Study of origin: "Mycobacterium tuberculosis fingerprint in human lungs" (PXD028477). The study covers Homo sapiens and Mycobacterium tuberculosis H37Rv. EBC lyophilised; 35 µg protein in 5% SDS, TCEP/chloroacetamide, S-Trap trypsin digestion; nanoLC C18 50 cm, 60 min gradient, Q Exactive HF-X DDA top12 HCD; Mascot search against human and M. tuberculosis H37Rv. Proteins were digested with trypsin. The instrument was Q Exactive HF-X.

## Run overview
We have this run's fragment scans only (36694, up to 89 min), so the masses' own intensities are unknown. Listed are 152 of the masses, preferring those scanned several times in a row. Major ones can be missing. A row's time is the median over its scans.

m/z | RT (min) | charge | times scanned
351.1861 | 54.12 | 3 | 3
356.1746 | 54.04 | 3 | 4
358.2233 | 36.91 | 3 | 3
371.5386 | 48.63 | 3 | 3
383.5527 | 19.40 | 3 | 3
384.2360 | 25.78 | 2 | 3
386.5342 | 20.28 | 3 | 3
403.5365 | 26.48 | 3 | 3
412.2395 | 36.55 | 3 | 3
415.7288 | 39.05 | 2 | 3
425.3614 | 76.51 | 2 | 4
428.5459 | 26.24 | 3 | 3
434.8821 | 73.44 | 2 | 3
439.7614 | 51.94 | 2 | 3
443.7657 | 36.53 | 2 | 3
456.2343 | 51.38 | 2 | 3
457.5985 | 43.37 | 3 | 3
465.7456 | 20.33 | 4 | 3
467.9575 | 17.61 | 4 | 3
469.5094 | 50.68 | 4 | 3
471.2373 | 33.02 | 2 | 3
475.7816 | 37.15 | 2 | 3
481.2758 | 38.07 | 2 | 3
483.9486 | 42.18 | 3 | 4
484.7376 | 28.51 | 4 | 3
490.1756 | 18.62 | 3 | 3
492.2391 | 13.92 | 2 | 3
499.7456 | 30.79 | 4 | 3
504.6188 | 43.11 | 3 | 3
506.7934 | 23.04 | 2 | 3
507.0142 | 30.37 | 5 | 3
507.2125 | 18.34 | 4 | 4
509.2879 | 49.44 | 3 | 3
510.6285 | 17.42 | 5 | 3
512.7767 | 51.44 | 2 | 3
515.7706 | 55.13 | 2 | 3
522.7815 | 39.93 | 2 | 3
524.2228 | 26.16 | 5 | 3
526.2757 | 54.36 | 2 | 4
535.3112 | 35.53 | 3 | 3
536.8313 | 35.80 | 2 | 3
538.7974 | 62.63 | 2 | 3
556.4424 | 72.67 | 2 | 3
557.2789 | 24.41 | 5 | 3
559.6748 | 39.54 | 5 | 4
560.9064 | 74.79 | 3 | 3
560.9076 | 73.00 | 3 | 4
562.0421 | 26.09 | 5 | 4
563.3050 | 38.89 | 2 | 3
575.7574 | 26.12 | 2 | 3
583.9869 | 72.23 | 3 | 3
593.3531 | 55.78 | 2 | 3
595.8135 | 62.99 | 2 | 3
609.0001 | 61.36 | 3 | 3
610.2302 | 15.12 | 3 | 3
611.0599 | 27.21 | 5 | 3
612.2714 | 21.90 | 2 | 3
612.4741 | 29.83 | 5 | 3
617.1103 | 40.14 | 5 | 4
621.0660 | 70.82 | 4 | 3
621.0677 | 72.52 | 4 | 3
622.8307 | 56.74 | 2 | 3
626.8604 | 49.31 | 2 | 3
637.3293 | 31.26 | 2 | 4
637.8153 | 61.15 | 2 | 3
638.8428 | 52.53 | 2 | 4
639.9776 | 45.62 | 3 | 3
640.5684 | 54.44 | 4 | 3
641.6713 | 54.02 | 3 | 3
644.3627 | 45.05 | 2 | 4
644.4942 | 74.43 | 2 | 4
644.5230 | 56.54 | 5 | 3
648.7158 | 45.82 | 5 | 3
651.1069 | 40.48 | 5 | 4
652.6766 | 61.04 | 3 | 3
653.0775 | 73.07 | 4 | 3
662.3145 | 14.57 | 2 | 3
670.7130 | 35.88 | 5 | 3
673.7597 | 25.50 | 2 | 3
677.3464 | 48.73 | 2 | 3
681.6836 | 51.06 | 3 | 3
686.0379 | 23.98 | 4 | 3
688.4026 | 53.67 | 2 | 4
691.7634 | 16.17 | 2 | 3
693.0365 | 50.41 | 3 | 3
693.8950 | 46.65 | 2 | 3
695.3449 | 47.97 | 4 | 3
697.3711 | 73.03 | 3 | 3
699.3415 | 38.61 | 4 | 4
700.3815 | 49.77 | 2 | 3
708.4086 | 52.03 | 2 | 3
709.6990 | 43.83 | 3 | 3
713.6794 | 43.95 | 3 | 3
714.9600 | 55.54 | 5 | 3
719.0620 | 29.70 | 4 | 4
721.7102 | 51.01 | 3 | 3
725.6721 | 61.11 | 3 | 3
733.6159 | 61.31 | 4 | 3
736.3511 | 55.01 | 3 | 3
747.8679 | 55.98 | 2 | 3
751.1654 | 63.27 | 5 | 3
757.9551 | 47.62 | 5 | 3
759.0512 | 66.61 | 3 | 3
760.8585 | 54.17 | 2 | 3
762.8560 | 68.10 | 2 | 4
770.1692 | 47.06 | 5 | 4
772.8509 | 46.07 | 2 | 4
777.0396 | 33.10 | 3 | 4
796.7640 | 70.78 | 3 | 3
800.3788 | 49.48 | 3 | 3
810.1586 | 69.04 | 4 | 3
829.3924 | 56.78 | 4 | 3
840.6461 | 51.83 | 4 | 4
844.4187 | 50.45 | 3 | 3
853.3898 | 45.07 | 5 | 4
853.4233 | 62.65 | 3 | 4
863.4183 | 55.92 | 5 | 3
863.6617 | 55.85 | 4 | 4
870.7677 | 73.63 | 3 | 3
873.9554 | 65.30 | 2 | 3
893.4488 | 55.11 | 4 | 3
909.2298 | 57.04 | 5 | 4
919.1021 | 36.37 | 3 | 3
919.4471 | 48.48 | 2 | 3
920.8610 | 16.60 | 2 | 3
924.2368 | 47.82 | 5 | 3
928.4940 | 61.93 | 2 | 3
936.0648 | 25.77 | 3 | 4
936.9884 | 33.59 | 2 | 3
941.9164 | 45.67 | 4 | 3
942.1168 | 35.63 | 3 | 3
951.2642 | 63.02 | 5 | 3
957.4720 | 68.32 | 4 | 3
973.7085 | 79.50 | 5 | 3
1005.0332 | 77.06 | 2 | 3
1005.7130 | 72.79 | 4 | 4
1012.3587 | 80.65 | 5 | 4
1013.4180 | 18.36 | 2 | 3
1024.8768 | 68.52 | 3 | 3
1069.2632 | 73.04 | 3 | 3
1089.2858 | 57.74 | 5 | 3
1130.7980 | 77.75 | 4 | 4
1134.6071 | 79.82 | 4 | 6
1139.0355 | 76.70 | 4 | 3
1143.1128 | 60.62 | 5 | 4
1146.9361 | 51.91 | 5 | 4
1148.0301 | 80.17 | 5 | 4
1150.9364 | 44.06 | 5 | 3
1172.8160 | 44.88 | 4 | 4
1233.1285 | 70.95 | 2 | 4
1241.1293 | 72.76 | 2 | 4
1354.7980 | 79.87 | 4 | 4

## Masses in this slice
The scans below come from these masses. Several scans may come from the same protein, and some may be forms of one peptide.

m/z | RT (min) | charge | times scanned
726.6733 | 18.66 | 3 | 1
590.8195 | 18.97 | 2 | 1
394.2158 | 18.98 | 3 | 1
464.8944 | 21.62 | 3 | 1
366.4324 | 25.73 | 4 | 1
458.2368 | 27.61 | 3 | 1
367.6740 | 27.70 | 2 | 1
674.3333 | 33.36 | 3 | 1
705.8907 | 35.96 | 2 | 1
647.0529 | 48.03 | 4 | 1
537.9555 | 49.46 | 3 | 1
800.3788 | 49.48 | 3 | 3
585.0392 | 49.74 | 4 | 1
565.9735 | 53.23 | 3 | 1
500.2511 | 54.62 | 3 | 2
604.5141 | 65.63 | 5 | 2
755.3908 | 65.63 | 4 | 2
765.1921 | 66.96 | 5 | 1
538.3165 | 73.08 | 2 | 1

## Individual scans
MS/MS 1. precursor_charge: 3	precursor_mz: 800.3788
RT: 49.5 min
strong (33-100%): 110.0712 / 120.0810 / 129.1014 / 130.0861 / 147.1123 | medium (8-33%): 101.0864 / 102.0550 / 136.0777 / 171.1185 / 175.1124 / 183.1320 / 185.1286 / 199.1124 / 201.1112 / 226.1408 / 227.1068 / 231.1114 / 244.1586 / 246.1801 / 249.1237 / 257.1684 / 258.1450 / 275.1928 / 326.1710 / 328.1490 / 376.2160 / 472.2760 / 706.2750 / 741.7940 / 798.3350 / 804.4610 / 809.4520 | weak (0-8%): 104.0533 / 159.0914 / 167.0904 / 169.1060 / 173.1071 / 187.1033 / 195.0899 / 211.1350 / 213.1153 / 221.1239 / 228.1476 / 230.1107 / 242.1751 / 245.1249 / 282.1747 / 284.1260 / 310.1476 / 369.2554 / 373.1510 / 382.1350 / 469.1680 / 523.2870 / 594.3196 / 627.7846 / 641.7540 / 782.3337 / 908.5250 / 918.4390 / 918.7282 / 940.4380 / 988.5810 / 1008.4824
Best hit: KGDTFSC[Cysteinyl]MVGHEALPLAFTQK - 35%
Protein: Immunoglobulin heavy constant alpha 1 (IGHA1, P01876), if the peptide is right
Annotated peaks: 102.06 immonium E | 104.05 immonium M | 110.07 immonium H | 120.08 immonium F | 129.10 y1-H2O | 130.09 y1-NH3 | 147.11 y1 | 258.15 y2-NH3 | 284.13 b3-NH3 | 376.22 y3 | 523.29 y4 | 594.32 y5 | 641.75 b11^2 | 706.28 b12^2 | 741.79 b13^2 | 798.34 b14^2 | 804.46 y7 | 988.58 y9

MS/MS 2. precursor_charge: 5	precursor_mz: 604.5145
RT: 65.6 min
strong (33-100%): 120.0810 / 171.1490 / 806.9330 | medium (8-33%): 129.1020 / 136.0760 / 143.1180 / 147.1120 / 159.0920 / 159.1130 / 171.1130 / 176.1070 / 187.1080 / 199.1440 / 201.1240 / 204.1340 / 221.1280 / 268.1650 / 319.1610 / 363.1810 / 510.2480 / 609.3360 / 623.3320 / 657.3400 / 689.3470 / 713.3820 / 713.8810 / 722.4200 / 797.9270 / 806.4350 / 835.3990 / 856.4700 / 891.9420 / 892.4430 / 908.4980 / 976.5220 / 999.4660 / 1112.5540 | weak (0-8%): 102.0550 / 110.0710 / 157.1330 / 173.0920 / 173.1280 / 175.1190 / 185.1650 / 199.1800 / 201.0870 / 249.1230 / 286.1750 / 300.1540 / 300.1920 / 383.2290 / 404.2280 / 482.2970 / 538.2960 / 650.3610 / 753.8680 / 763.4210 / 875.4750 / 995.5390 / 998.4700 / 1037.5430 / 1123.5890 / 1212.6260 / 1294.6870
Best hit: FTVDRPFLFLIYEHRTSC[Carbamidomethyl]LLFMGR - 90%
Protein: Heparin cofactor 2 (SERPIND1, P05546)
Annotated peaks: 102.06 immonium E | 110.07 immonium H | 120.08 immonium F | 136.08 immonium Y | 175.12 y1 | 221.13 a2 | 249.12 b2 | 363.18 y3 | 510.25 y4 | 623.33 y5 | 689.35 y11^2 | 753.87 y12^2 | 835.40 y13^2 | 891.94 y14^2 | 892.44 y14^2+i | 976.52 b8 | 1123.59 b9

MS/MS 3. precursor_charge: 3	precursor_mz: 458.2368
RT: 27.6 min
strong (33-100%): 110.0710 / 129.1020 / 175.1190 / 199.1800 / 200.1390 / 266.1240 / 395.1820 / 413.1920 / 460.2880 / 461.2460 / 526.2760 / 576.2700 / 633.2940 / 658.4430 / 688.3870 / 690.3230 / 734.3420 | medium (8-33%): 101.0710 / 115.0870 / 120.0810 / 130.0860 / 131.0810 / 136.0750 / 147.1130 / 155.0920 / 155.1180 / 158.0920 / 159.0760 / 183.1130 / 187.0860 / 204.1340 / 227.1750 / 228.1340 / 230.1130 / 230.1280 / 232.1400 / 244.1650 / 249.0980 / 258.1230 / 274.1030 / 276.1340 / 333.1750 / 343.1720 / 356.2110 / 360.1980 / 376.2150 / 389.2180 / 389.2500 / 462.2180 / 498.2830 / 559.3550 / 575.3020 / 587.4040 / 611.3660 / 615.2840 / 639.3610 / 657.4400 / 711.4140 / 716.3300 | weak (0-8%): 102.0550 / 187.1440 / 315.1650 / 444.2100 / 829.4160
Best hit: HQFLLTGDTQGR - 99%
Protein: Alpha-1B-glycoprotein (A1BG, P04217)
Annotated peaks: 101.07 immonium Q | 110.07 immonium H | 120.08 immonium F | 131.08 TG-CO internal | 158.09 y1-NH3 | 159.08 TG internal | 175.12 y1 | 199.18 LL-CO internal | 227.18 LL internal | 230.11 TQ internal | 232.14 y2 | 249.10 b2-NH3 | 266.12 b2 | 274.10 TGD internal | 276.13 QF internal | 343.17 y3-NH3 | 360.20 y3 | 389.22 QFL internal | 395.18 b3-H2O | 413.19 b3 | 461.25 y4 | 498.28 a4 | 526.28 b4 | 576.27 y5 | 611.37 a5 | 615.28 y6-H2O | 633.29 y6 | 639.36 b5 | 716.33 y7-H2O | 734.34 y7 | 829.42 y8-H2O

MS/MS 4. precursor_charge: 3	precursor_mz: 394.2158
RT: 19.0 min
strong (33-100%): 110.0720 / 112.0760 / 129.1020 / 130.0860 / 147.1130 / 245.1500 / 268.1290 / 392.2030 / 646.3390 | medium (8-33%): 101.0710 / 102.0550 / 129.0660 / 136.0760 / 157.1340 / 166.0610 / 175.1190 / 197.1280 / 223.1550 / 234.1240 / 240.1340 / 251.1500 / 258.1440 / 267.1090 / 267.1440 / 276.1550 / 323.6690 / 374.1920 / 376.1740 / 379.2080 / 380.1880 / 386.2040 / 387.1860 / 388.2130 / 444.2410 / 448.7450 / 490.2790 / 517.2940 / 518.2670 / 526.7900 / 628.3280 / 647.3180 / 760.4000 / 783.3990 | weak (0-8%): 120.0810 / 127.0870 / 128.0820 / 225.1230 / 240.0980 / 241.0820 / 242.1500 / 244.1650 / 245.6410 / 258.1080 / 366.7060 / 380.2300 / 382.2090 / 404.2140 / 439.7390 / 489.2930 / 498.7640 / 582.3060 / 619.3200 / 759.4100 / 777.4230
Best hit: QK[Formyl]LHELQEK - 90%
Protein: Apolipoprotein A-I (APOA1, P02647)
Annotated peaks: 101.07 a1 | 102.06 immonium E | 110.07 immonium H | 129.10 y1-H2O | 130.09 y1-NH3 | 147.11 y1 | 223.16 LH-CO internal | 240.10 QE-H2O internal | 242.15 LQ internal | 251.15 LH internal | 258.11 QE internal | 258.14 y2-H2O | 267.11 HE internal | 267.14 b2-H2O | 268.13 b2-NH3 | 276.16 y2 | 380.23 b3-H2O | 386.20 y3-H2O | 387.19 y3-NH3 | 388.21 p-H2O^3 | 392.20 y6^2 | 404.21 y3 | 439.74 y7-H2O^2 | 444.24 b7-H2O^2 | 448.75 y7^2 | 517.29 y4 | 518.27 b4-NH3 | 526.79 y8^2 | 628.33 y5-H2O | 646.34 y5 | 647.32 b5-NH3 | 759.41 b6-H2O | 760.40 b6-NH3 | 777.42 b6 | 783.40 y6

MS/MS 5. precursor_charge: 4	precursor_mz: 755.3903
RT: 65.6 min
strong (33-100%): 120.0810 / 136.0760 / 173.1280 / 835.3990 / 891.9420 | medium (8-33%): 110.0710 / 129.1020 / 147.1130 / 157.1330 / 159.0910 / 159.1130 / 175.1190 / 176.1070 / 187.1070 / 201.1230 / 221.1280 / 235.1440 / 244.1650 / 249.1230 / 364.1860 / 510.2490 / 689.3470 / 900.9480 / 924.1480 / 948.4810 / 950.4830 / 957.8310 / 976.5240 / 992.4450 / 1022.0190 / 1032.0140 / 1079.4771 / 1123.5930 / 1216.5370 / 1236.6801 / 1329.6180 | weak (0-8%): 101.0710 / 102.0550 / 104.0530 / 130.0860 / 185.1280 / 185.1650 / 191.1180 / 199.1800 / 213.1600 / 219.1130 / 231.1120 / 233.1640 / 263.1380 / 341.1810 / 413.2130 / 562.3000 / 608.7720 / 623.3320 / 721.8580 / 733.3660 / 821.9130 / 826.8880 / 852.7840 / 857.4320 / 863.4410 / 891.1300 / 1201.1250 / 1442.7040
Same neutral mass as scan 2, in a different charge state and at about the same time. Shared peaks include scan 2's b8, b9, y1, y4, y5, y11^2, y13^2 and y14^2.
Best hit: FTVDRPFLFLIYEHRTSC[Carbamidomethyl]LLFMGR - 99%
Protein: Heparin cofactor 2 (SERPIND1, P05546)
Annotated peaks: 102.06 immonium E | 104.05 immonium M | 110.07 immonium H | 120.08 immonium F | 136.08 immonium Y | 173.13 TV-CO internal | 175.12 y1 | 201.12 TV internal | 221.13 a2 | 231.11 b2-H2O | 249.12 b2 | 510.25 y4 | 562.30 b9^2 | 623.33 y5 | 689.35 y11^2 | 826.89 y13-NH3^2 | 835.40 y13^2 | 852.78 y20^3 | 863.44 b7 | 891.13 y21^3 | 891.94 y14^2 | 924.15 y22^3 | 948.48 y15^2 | 957.83 y23^3 | 976.52 b8 | 1022.02 y16^2 | 1123.59 b9 | 1236.68 b10

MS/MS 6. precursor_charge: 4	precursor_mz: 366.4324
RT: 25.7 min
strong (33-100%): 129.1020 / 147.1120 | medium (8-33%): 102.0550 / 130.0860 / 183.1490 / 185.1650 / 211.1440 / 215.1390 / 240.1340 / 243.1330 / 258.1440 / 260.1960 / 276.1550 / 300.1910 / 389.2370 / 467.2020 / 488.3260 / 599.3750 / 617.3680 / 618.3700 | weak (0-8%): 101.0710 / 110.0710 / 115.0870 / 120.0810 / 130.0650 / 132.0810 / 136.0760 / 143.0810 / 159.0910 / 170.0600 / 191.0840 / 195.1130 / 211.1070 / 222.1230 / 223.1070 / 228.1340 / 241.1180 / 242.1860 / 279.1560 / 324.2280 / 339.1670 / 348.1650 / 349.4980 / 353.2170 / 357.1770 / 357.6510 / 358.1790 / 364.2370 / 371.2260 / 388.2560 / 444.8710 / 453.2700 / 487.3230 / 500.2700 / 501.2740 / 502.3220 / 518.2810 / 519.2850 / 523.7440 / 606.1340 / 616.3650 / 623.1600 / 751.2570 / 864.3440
Best hit: ELKC[Carbamidomethyl]GDLEEELK - 99%
Protein: Tropomyosin alpha-4 chain (TPM4, P67936)
Annotated peaks: 102.06 a1 | 129.10 y1-H2O | 130.09 y1-NH3 | 147.11 y1 | 215.14 a2 | 242.19 y2-H2O | 243.13 b2 | 260.20 y2 | 353.22 b3-H2O | 371.23 b3 | 389.24 y3 | 500.27 y4-H2O | 518.28 y4

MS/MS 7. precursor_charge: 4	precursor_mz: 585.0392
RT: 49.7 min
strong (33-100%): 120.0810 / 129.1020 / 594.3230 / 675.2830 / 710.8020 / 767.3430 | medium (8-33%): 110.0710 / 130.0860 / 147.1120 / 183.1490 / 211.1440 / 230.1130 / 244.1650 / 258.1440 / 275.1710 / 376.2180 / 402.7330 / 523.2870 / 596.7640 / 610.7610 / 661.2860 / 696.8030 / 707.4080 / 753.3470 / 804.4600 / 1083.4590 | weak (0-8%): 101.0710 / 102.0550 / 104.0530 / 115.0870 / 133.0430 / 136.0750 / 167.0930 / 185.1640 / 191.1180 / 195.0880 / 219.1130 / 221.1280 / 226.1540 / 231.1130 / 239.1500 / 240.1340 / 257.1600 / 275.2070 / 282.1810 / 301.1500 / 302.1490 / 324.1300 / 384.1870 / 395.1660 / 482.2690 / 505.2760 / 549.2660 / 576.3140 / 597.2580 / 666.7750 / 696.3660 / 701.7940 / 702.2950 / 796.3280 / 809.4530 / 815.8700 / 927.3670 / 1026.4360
Best hit: KGDTFSC[Carbamidomethyl]MVGHEALPLAFTQK - 99%
Protein: Immunoglobulin heavy constant alpha 1 (IGHA1, P01876)
Annotated peaks: 101.07 immonium Q | 102.06 immonium E | 104.05 immonium M | 110.07 immonium H | 120.08 immonium F | 129.10 y1-H2O | 130.09 y1-NH3 | 133.04 immonium C(cam) | 147.11 y1 | 167.09 GH-CO internal | 183.15 LP-CO internal | 191.12 AF-CO internal | 195.09 GH internal | 211.14 LP internal | 219.11 AF internal | 230.11 TQ internal | 257.16 y2-H2O | 258.14 y2-NH3 | 275.17 y2 | 282.18 ALP internal | 301.15 b3 | 324.13 GHE internal | 376.22 y3 | 384.19 b4-H2O | 395.17 GHEA internal | 402.73 y7^2 | 505.28 y4-H2O | 523.29 y4 | 549.27 b5 | 576.31 y5-H2O | 594.32 y5 | 610.76 b11^2 | 666.78 b12-NH3^2 | 675.28 b12^2 | 701.79 b13-H2O^2 | 702.30 b13-NH3^2 | 707.41 y6 | 710.80 b13^2 | 767.34 b14^2 | 796.33 b7 | 804.46 y7 | 815.87 b15^2 | 927.37 b8 | 1026.44 b9 | 1083.46 b10

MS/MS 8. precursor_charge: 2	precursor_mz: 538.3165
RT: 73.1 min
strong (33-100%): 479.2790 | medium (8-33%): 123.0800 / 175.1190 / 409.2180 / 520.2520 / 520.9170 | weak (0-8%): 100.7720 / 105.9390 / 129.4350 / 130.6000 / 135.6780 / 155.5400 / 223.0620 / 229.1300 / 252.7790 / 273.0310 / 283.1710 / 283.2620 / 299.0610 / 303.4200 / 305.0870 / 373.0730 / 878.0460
Best hit: not identified

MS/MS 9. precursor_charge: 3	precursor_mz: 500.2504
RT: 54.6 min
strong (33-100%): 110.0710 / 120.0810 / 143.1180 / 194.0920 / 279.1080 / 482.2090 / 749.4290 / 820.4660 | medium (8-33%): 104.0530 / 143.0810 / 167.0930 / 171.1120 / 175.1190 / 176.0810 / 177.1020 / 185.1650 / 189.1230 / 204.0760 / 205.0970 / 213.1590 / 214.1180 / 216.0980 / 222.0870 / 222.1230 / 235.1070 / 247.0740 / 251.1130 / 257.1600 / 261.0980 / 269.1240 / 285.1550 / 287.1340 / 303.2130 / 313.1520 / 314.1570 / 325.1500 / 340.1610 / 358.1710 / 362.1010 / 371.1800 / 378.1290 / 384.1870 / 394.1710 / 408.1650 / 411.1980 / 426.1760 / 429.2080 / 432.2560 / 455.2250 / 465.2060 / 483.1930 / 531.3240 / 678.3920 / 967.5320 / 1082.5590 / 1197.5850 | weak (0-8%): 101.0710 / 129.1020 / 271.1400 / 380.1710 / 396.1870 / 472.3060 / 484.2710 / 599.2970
Best hit: no confident match

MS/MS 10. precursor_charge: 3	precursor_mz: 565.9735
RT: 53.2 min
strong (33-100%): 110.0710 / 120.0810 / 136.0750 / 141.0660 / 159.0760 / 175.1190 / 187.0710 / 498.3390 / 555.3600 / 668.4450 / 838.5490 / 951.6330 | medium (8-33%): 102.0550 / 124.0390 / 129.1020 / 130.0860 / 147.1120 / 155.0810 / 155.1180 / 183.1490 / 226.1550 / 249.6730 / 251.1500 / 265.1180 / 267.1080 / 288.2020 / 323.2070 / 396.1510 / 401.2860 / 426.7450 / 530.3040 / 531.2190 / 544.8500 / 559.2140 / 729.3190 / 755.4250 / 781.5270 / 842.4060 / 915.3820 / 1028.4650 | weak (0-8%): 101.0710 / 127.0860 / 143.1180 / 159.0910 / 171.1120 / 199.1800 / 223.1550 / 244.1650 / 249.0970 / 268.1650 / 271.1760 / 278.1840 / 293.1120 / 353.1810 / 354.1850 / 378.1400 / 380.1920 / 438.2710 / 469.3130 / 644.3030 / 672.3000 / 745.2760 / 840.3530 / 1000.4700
Best hit: GEYEEHLGILGPIIR - 99%
Protein: Coagulation factor V (F5, P12259)
Annotated peaks: 102.06 immonium E | 110.07 immonium H | 127.09 GP-CO internal | 136.08 immonium Y | 143.12 LG-CO internal | 155.08 GP internal | 159.08 a2 | 171.11 LG internal | 175.12 y1 | 187.07 b2 | 223.16 HL-CO internal | 249.10 EH-H2O internal | 249.67 y4^2 | 251.15 HL internal | 265.12 EY-CO internal | 267.11 EH internal | 268.17 LGP internal | 271.18 y2-NH3 | 278.18 y5^2 | 288.20 y2 | 293.11 EY internal | 378.14 EEH-H2O internal | 380.19 EHL internal | 396.15 EEH internal | 401.29 y3 | 498.34 y4 | 544.85 y10^2 | 555.36 y5 | 559.21 YEEH internal | 668.45 y6 | 745.28 b6 | 755.43 y13^2 | 781.53 y7 | 838.55 y8 | 840.35 b7-H2O | 915.38 b8 | 951.63 y9 | 1000.47 a9 | 1028.47 b9

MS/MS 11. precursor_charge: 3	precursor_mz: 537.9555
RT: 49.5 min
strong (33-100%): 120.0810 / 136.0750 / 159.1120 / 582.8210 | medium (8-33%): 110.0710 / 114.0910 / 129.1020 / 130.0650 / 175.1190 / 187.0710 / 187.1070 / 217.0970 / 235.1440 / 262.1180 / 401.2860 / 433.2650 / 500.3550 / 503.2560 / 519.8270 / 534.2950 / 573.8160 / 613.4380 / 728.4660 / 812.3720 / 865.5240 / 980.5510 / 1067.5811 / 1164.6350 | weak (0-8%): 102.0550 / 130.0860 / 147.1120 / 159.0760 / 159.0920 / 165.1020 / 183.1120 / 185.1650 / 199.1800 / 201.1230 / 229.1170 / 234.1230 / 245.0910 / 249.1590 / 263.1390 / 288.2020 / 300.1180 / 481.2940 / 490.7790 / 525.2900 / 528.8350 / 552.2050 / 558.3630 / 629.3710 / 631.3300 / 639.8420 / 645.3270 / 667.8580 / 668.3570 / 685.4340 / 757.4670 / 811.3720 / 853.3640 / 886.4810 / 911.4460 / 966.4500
Best hit: SVFNPSDHDLVLIR - 99%
Protein: Hepatocyte growth factor activator serine protease (HGFAC, Q04756)
Annotated peaks: 110.07 immonium H | 120.08 immonium F | 159.11 a2 | 175.12 y1 | 187.11 b2 | 201.12 DL-CO internal | 229.12 DL internal | 234.12 FN-CO internal | 262.12 FN internal | 288.20 y2 | 300.12 PSD internal | 401.29 y3 | 433.27 y7^2 | 490.78 y8^2 | 500.36 y4 | 525.29 y9-H2O^2 | 534.30 y9^2 | 552.21 PSDHD internal | 573.82 y10-H2O^2 | 582.82 y10^2 | 613.44 y5 | 631.33 y11-NH3^2 | 639.84 y11^2 | 728.47 y6 | 865.52 y7 | 980.55 y8 | 1067.58 y9 | 1164.64 y10

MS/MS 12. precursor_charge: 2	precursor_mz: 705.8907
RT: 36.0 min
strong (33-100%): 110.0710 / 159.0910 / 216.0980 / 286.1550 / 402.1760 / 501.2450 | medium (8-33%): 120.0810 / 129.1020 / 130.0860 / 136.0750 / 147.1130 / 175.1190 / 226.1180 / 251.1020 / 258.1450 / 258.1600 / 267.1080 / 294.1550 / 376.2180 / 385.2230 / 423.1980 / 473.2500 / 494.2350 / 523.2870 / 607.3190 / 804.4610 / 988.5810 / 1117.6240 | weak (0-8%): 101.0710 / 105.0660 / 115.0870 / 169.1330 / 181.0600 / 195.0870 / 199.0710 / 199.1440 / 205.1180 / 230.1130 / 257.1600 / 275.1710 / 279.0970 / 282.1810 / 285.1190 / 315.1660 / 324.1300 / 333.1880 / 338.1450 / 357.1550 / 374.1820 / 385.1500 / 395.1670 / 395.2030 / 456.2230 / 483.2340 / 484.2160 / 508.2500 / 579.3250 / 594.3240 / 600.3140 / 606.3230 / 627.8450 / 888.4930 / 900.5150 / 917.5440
Against scan 7, this peptide measures about 926.36 Da lighter. Shared peaks include scan 7's y1, y2, y3, y4, y5 and y7.
Best hit: VGHEALPLAFTQK - 99%
Protein: Immunoglobulin heavy constant alpha 1 (IGHA1, P01876) (or a close relative)
Annotated peaks: 101.07 immonium Q | 110.07 immonium H | 120.08 immonium F | 129.10 a2 | 130.09 y1-NH3 | 147.11 y1 | 257.16 y2-H2O | 258.15 y2-NH3 | 275.17 y2 | 282.18 ALP internal | 294.16 b3 | 324.13 GHE internal | 338.15 HEA internal | 376.22 y3 | 395.17 GHEA internal | 395.20 a4 | 423.20 b4 | 494.24 b5 | 523.29 y4 | 579.33 a6 | 594.32 y5 | 607.32 b6 | 627.85 y11^2 | 804.46 y7 | 888.49 b9 | 900.52 y8-NH3 | 917.54 y8 | 988.58 y9 | 1117.62 y10

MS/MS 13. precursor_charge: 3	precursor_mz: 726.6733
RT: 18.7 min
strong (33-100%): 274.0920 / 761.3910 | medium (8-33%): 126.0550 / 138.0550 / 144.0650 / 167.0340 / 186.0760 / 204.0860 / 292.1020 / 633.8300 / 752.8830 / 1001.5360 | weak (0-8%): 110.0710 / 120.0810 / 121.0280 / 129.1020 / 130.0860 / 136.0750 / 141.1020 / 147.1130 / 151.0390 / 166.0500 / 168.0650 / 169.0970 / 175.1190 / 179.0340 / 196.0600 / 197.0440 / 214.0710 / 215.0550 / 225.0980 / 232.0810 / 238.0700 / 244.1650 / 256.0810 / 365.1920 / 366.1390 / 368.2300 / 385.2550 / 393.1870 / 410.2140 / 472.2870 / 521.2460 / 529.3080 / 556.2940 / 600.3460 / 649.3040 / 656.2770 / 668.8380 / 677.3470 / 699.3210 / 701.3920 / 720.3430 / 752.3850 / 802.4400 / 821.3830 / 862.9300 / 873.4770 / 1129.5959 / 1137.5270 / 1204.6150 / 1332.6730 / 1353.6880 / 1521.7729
Best hit: APSHQQATTAGSPLR with O-linked sugar of composition HexNAc1Hex1NeuAc1 (+656.228 Da) (unlocalised) - 90%
Protein: Coagulation factor V (F5, P12259)
Annotated peaks: 110.07 immonium H | 138.06 ox HexNAc fragment | 141.10 a2 | 144.07 ox HexNAc fragment | 168.07 ox HexNAc-2H2O | 169.10 b2 | 175.12 y1 | 186.08 ox HexNAc-H2O | 204.09 ox HexNAc | 225.10 SH internal | 274.09 ox NeuAc-H2O | 292.10 ox NeuAc | 365.19 a4 | 366.14 ox HexHexNAc | 368.23 y3-NH3 | 385.26 y3 | 393.19 b4 | 472.29 y4 | 521.25 b5 | 529.31 y5 | 556.29 y11-H2O^2 | 600.35 y6 | 633.83 y12^2 | 649.30 b6 | 668.84 y13-NH3^2 | 677.35 y13^2 | 701.39 y7 | 720.34 b7 | 761.39 Y0^2 | 802.44 y8 | 821.38 b8 | 862.93 Y1^2 | 873.48 y9 | 1001.54 y10 | 1129.60 y11 | 1137.53 b12 | 1353.69 y13 | 1521.77 Y0

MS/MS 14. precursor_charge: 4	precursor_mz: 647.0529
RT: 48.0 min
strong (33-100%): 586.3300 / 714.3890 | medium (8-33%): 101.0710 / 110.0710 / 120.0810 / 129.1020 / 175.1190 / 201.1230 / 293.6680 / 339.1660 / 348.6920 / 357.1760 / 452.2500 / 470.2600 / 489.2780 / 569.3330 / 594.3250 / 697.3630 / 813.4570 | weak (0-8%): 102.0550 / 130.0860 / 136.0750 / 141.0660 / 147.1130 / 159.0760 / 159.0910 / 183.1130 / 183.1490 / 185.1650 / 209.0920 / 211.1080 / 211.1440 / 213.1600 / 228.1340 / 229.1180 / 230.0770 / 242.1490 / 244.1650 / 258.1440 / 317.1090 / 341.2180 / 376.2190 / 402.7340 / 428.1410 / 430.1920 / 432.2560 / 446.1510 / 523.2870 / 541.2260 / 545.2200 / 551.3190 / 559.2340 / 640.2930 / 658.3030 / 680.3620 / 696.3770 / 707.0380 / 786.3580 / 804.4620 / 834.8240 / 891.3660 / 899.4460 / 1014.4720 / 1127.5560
Best hit: KGDTFSC[Glutathione]MVGHEALPLAFTQK - 30%
Protein: Immunoglobulin heavy constant alpha 1 (IGHA1, P01876), if the peptide is right
Annotated peaks: 101.07 immonium Q | 102.06 immonium E | 110.07 immonium H | 120.08 immonium F | 129.10 y1-H2O | 130.09 y1-NH3 | 147.11 y1 | 258.14 y2-NH3 | 376.22 y3 | 402.73 y7^2 | 523.29 y4 | 594.33 y5 | 804.46 y7 | 834.82 b13^2 | 891.37 b14^2

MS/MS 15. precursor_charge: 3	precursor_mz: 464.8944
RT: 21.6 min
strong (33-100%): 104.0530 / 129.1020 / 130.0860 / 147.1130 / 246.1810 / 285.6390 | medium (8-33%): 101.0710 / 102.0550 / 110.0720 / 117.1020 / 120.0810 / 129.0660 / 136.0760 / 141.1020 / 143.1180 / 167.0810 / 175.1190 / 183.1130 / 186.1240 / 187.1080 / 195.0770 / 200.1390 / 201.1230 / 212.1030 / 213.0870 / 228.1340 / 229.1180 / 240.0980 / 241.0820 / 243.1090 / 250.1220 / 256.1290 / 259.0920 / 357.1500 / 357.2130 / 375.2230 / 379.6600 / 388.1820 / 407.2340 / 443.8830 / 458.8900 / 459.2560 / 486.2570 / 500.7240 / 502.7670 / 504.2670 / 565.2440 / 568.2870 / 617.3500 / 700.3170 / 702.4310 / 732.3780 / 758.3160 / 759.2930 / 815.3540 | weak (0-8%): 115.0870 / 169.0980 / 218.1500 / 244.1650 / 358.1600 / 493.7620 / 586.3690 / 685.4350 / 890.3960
Best hit: QEMSK[Carbamidomethyl]DLEEVK - 75%
Protein: Apolipoprotein A-I (APOA1, P02647), if the peptide is right
Annotated peaks: 101.07 a1 | 102.06 immonium E | 104.05 immonium M | 129.10 y1-H2O | 130.09 y1-NH3 | 147.11 y1 | 201.12 DL-CO internal | 229.12 DL internal | 240.10 b2-H2O | 241.08 b2-NH3 | 246.18 y2 | 259.09 EE internal | 357.21 y3-H2O | 358.16 DLE internal | 375.22 y3 | 379.66 b6-H2O^2 | 388.18 SK[Carbamidomethyl]D internal | 458.89 p-H2O^3 | 459.26 y7^2 | 486.26 y4-H2O | 493.76 y8-H2O^2 | 500.72 b8-H2O^2 | 502.77 y8^2 | 504.27 y4 | 565.24 b9-H2O^2 | 568.29 y9^2 | 617.35 y5 | 732.38 y6 | 758.32 b6-H2O | 759.29 b6-NH3

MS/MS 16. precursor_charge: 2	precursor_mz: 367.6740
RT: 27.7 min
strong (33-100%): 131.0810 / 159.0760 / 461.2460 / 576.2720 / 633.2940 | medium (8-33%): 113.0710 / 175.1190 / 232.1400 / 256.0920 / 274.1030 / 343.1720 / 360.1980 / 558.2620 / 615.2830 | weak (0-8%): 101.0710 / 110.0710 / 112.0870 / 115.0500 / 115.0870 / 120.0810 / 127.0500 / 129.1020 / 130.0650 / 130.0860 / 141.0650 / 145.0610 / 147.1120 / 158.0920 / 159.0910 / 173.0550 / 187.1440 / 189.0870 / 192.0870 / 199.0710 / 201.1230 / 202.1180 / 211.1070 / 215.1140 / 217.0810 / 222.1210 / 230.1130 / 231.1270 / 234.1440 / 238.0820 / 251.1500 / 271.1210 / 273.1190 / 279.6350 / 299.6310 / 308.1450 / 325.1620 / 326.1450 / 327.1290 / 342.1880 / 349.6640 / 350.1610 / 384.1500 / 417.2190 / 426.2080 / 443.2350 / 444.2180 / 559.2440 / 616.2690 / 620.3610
Against scan 3, this peptide measures about 638.36 Da lighter. Shared peaks include scan 3's y1, y2, y3, y4, y5 and y6.
Best hit: TGDTQGR - 99%
Protein: Alpha-1B-glycoprotein (A1BG, P04217)
Annotated peaks: 101.07 immonium Q | 112.09 immonium R-NH3 | 131.08 a2 | 141.07 b2-H2O | 145.06 GD-CO internal | 158.09 y1-NH3 | 159.08 b2 | 173.06 GD internal | 175.12 y1 | 189.09 DT-CO internal | 199.07 DT-H2O internal | 202.12 TQ-CO internal | 215.11 y2-NH3 | 217.08 DT internal | 222.12 y4-H2O^2 | 230.11 TQ internal | 231.13 y4^2 | 232.14 y2 | 256.09 b3-H2O | 274.10 b3 | 279.64 y5-H2O^2 | 308.15 y6-H2O^2 | 342.19 y3-H2O | 343.17 y3-NH3 | 360.20 y3 | 443.24 y4-H2O | 444.22 y4-NH3 | 461.25 y4 | 558.26 y5-H2O | 559.24 y5-NH3 | 576.27 y5 | 615.28 y6-H2O | 616.27 y6-NH3 | 633.29 y6

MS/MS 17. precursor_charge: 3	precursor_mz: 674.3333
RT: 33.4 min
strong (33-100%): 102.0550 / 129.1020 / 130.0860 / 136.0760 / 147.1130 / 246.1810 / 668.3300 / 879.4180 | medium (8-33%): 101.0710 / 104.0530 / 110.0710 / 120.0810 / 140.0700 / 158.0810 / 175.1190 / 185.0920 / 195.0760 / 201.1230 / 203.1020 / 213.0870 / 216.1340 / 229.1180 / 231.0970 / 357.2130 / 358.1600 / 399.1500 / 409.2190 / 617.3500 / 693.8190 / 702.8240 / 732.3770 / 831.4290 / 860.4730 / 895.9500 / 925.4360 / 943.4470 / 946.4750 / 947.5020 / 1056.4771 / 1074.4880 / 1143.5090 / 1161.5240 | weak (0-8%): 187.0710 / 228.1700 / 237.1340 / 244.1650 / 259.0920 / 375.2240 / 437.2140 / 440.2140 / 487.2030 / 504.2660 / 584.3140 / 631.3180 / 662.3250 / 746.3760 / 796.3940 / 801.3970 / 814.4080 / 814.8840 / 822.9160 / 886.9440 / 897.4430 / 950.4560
Best hit: ETEGLRQEMSKDLEEVK - 99%
Protein: Apolipoprotein A-I (APOA1, P02647)
Annotated peaks: 101.07 immonium Q | 102.06 a1 | 104.05 immonium M | 129.10 y1-H2O | 130.09 y1-NH3 | 147.11 y1 | 187.07 EG internal | 201.12 DL-CO internal | 203.10 a2 | 213.09 b2-H2O | 216.13 SK internal | 228.17 y2-H2O | 229.12 DL internal | 231.10 b2 | 246.18 y2 | 259.09 EE internal | 357.21 y3-H2O | 358.16 DLE internal | 375.22 y3 | 399.15 b4-H2O | 487.20 DLEE internal | 504.27 y4 | 617.35 y5 | 631.32 y16^3 | 668.33 y11^2 | 693.82 b12-H2O^2 | 702.82 b12^2 | 732.38 y6 | 746.38 y12^2 | 796.39 b7-H2O | 814.41 b7 | 814.88 b14-H2O^2 | 822.92 y14-NH3^2 | 831.43 y14^2 | 860.47 y7 | 886.94 y15-H2O^2 | 895.95 y15^2 | 925.44 b8-H2O | 943.45 b8 | 946.48 y16^2 | 947.50 y8 | 1056.48 b9-H2O | 1074.49 b9 | 1143.51 b10-H2O | 1161.52 b10

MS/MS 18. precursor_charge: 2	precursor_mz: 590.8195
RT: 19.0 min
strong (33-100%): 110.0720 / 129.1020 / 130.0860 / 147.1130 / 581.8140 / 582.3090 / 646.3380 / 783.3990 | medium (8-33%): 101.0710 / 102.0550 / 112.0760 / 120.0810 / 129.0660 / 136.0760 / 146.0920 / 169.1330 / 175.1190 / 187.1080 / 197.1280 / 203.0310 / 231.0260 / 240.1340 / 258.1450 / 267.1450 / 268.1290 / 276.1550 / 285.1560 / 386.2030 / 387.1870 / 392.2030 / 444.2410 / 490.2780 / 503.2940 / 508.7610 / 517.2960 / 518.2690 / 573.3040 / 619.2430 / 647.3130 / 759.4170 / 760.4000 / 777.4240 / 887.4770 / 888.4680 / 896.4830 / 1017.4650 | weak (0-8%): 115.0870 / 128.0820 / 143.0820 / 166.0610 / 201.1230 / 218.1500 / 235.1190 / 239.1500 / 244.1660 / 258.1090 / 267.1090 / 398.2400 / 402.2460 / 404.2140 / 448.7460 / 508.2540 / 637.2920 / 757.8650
Same neutral mass as scan 4, in a different charge state and at about the same time. Recurring here: scan 4's y1, y2, y3, y4, y5, y6, y6^2 and y7^2.
Best hit: QK[Formyl]LHELQEK - 80%; [Formyl]-QKLHELQEK - 5%
Protein: Apolipoprotein A-I (APOA1, P02647)
Annotated peaks, assuming the first: 101.07 a1 | 102.06 immonium E | 110.07 immonium H | 129.10 y1-H2O | 130.09 y1-NH3 | 147.11 y1 | 258.11 QE internal | 258.15 y2-H2O | 267.11 HE internal | 267.15 b2-H2O | 268.13 b2-NH3 | 276.16 y2 | 285.16 b2 | 386.20 y3-H2O | 387.19 y3-NH3 | 392.20 y6^2 | 398.24 b3 | 404.21 y3 | 444.24 b7-H2O^2 | 448.75 y7^2 | 508.25 HELQ internal | 508.76 b8-H2O^2 | 517.30 y4 | 518.27 b4-NH3 | 581.81 p-H2O^2 | 582.31 p-NH3^2 | 646.34 y5 | 647.31 b5-NH3 | 759.42 b6-H2O | 760.40 b6-NH3 | 777.42 b6 | 783.40 y6 | 887.48 b7-H2O | 896.48 y7

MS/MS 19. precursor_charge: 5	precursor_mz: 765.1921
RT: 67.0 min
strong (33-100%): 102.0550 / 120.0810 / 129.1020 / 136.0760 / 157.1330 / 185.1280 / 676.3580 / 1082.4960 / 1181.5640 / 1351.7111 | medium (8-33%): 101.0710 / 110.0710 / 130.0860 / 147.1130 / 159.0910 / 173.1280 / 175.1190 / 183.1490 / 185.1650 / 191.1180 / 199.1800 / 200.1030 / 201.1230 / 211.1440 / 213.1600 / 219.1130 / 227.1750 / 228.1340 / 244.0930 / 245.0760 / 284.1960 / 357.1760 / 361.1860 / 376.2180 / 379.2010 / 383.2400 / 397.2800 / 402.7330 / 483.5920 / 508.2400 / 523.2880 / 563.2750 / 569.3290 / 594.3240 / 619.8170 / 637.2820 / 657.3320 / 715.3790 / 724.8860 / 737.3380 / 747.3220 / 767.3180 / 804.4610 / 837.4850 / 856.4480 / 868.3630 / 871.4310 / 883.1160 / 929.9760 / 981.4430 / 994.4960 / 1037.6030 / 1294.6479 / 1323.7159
Best hit: SGNTFRPEVHLLPPPSEELALNELVTLTC[Glutathione]LAR - 40%
Protein: Immunoglobulin heavy constant alpha 1 (IGHA1, P01876) (or a close relative), if the peptide is right
Annotated peaks: 102.06 immonium E | 110.07 immonium H | 120.08 immonium F | 175.12 y1 | 357.18 LNE internal | 483.59 b13^3 | 508.24 PPPSE internal | 563.28 b10^2 | 619.82 b11^2 | 637.28 PPPSEE internal | 676.36 b12^2 | 724.89 b13^2 | 767.32 y4 | 856.45 b16-H2O^2 | 868.36 y5 | 929.98 b17^2 | 981.44 y6 | 994.50 b18^2 | 1082.50 y7 | 1181.56 y8 | 1294.65 y9 | 1323.72 a12 | 1351.71 b12

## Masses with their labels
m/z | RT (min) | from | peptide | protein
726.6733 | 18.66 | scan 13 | APSHQQATTAGSPLR with O-linked sugar of composition HexNAc1Hex1NeuAc1 (+656.228 Da); the site is not settled | F5
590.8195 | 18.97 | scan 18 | QK[Formyl]LHELQEK (site uncertain) | APOA1
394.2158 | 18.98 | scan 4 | QK[Formyl]LHELQEK | APOA1
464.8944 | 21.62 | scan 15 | QEMSK[Carbamidomethyl]DLEEVK (uncertain) | APOA1, if the peptide is right
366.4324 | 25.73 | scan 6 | ELKC[Carbamidomethyl]GDLEEELK | TPM4
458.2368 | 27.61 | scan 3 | HQFLLTGDTQGR | A1BG
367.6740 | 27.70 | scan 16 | TGDTQGR | A1BG
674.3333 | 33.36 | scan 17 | ETEGLRQEMSKDLEEVK | APOA1
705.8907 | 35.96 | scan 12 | VGHEALPLAFTQK | IGHA1 (or a close relative)
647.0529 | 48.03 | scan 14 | KGDTFSC[Glutathione]MVGHEALPLAFTQK (only a guess) | IGHA1, if the peptide is right
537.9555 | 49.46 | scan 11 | SVFNPSDHDLVLIR | HGFAC
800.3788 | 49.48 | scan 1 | KGDTFSC[Cysteinyl]MVGHEALPLAFTQK (only a guess) | IGHA1, if the peptide is right
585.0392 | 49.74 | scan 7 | KGDTFSC[Carbamidomethyl]MVGHEALPLAFTQK | IGHA1
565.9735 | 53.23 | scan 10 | GEYEEHLGILGPIIR | F5
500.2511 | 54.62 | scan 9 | no label | -
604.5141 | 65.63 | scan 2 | FTVDRPFLFLIYEHRTSC[Carbamidomethyl]LLFMGR | SERPIND1
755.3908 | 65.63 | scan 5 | FTVDRPFLFLIYEHRTSC[Carbamidomethyl]LLFMGR | SERPIND1
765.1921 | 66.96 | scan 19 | SGNTFRPEVHLLPPPSEELALNELVTLTC[Glutathione]LAR (only a guess) | IGHA1 (or a close relative), if the peptide is right
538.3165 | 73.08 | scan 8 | no label | -

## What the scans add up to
- Scans 3 and 16: 2 peptides of Alpha-1B-glycoprotein (A1BG, P04217). These scans cover residues 79-90 of its 495 residues.
- Scans 4, 17 and 18: 2 peptides of Apolipoprotein A-I (APOA1, P02647). These scans cover residues 102-118 and 156-164 of its 267 residues. Scan 15 may belong here too.
- Scans 7 and 12: 2 peptides of Immunoglobulin heavy constant alpha 1 (IGHA1, P01876). These scans cover residues 307-327 of its 398 residues. 1 of the peptides could also come from a close relative. Scans 1, 14 and 19 may belong here too.
- Scans 10 and 13: 2 peptides of Coagulation factor V (F5, P12259). These scans cover residues 797-811 and 1635-1649 of its 2224 residues.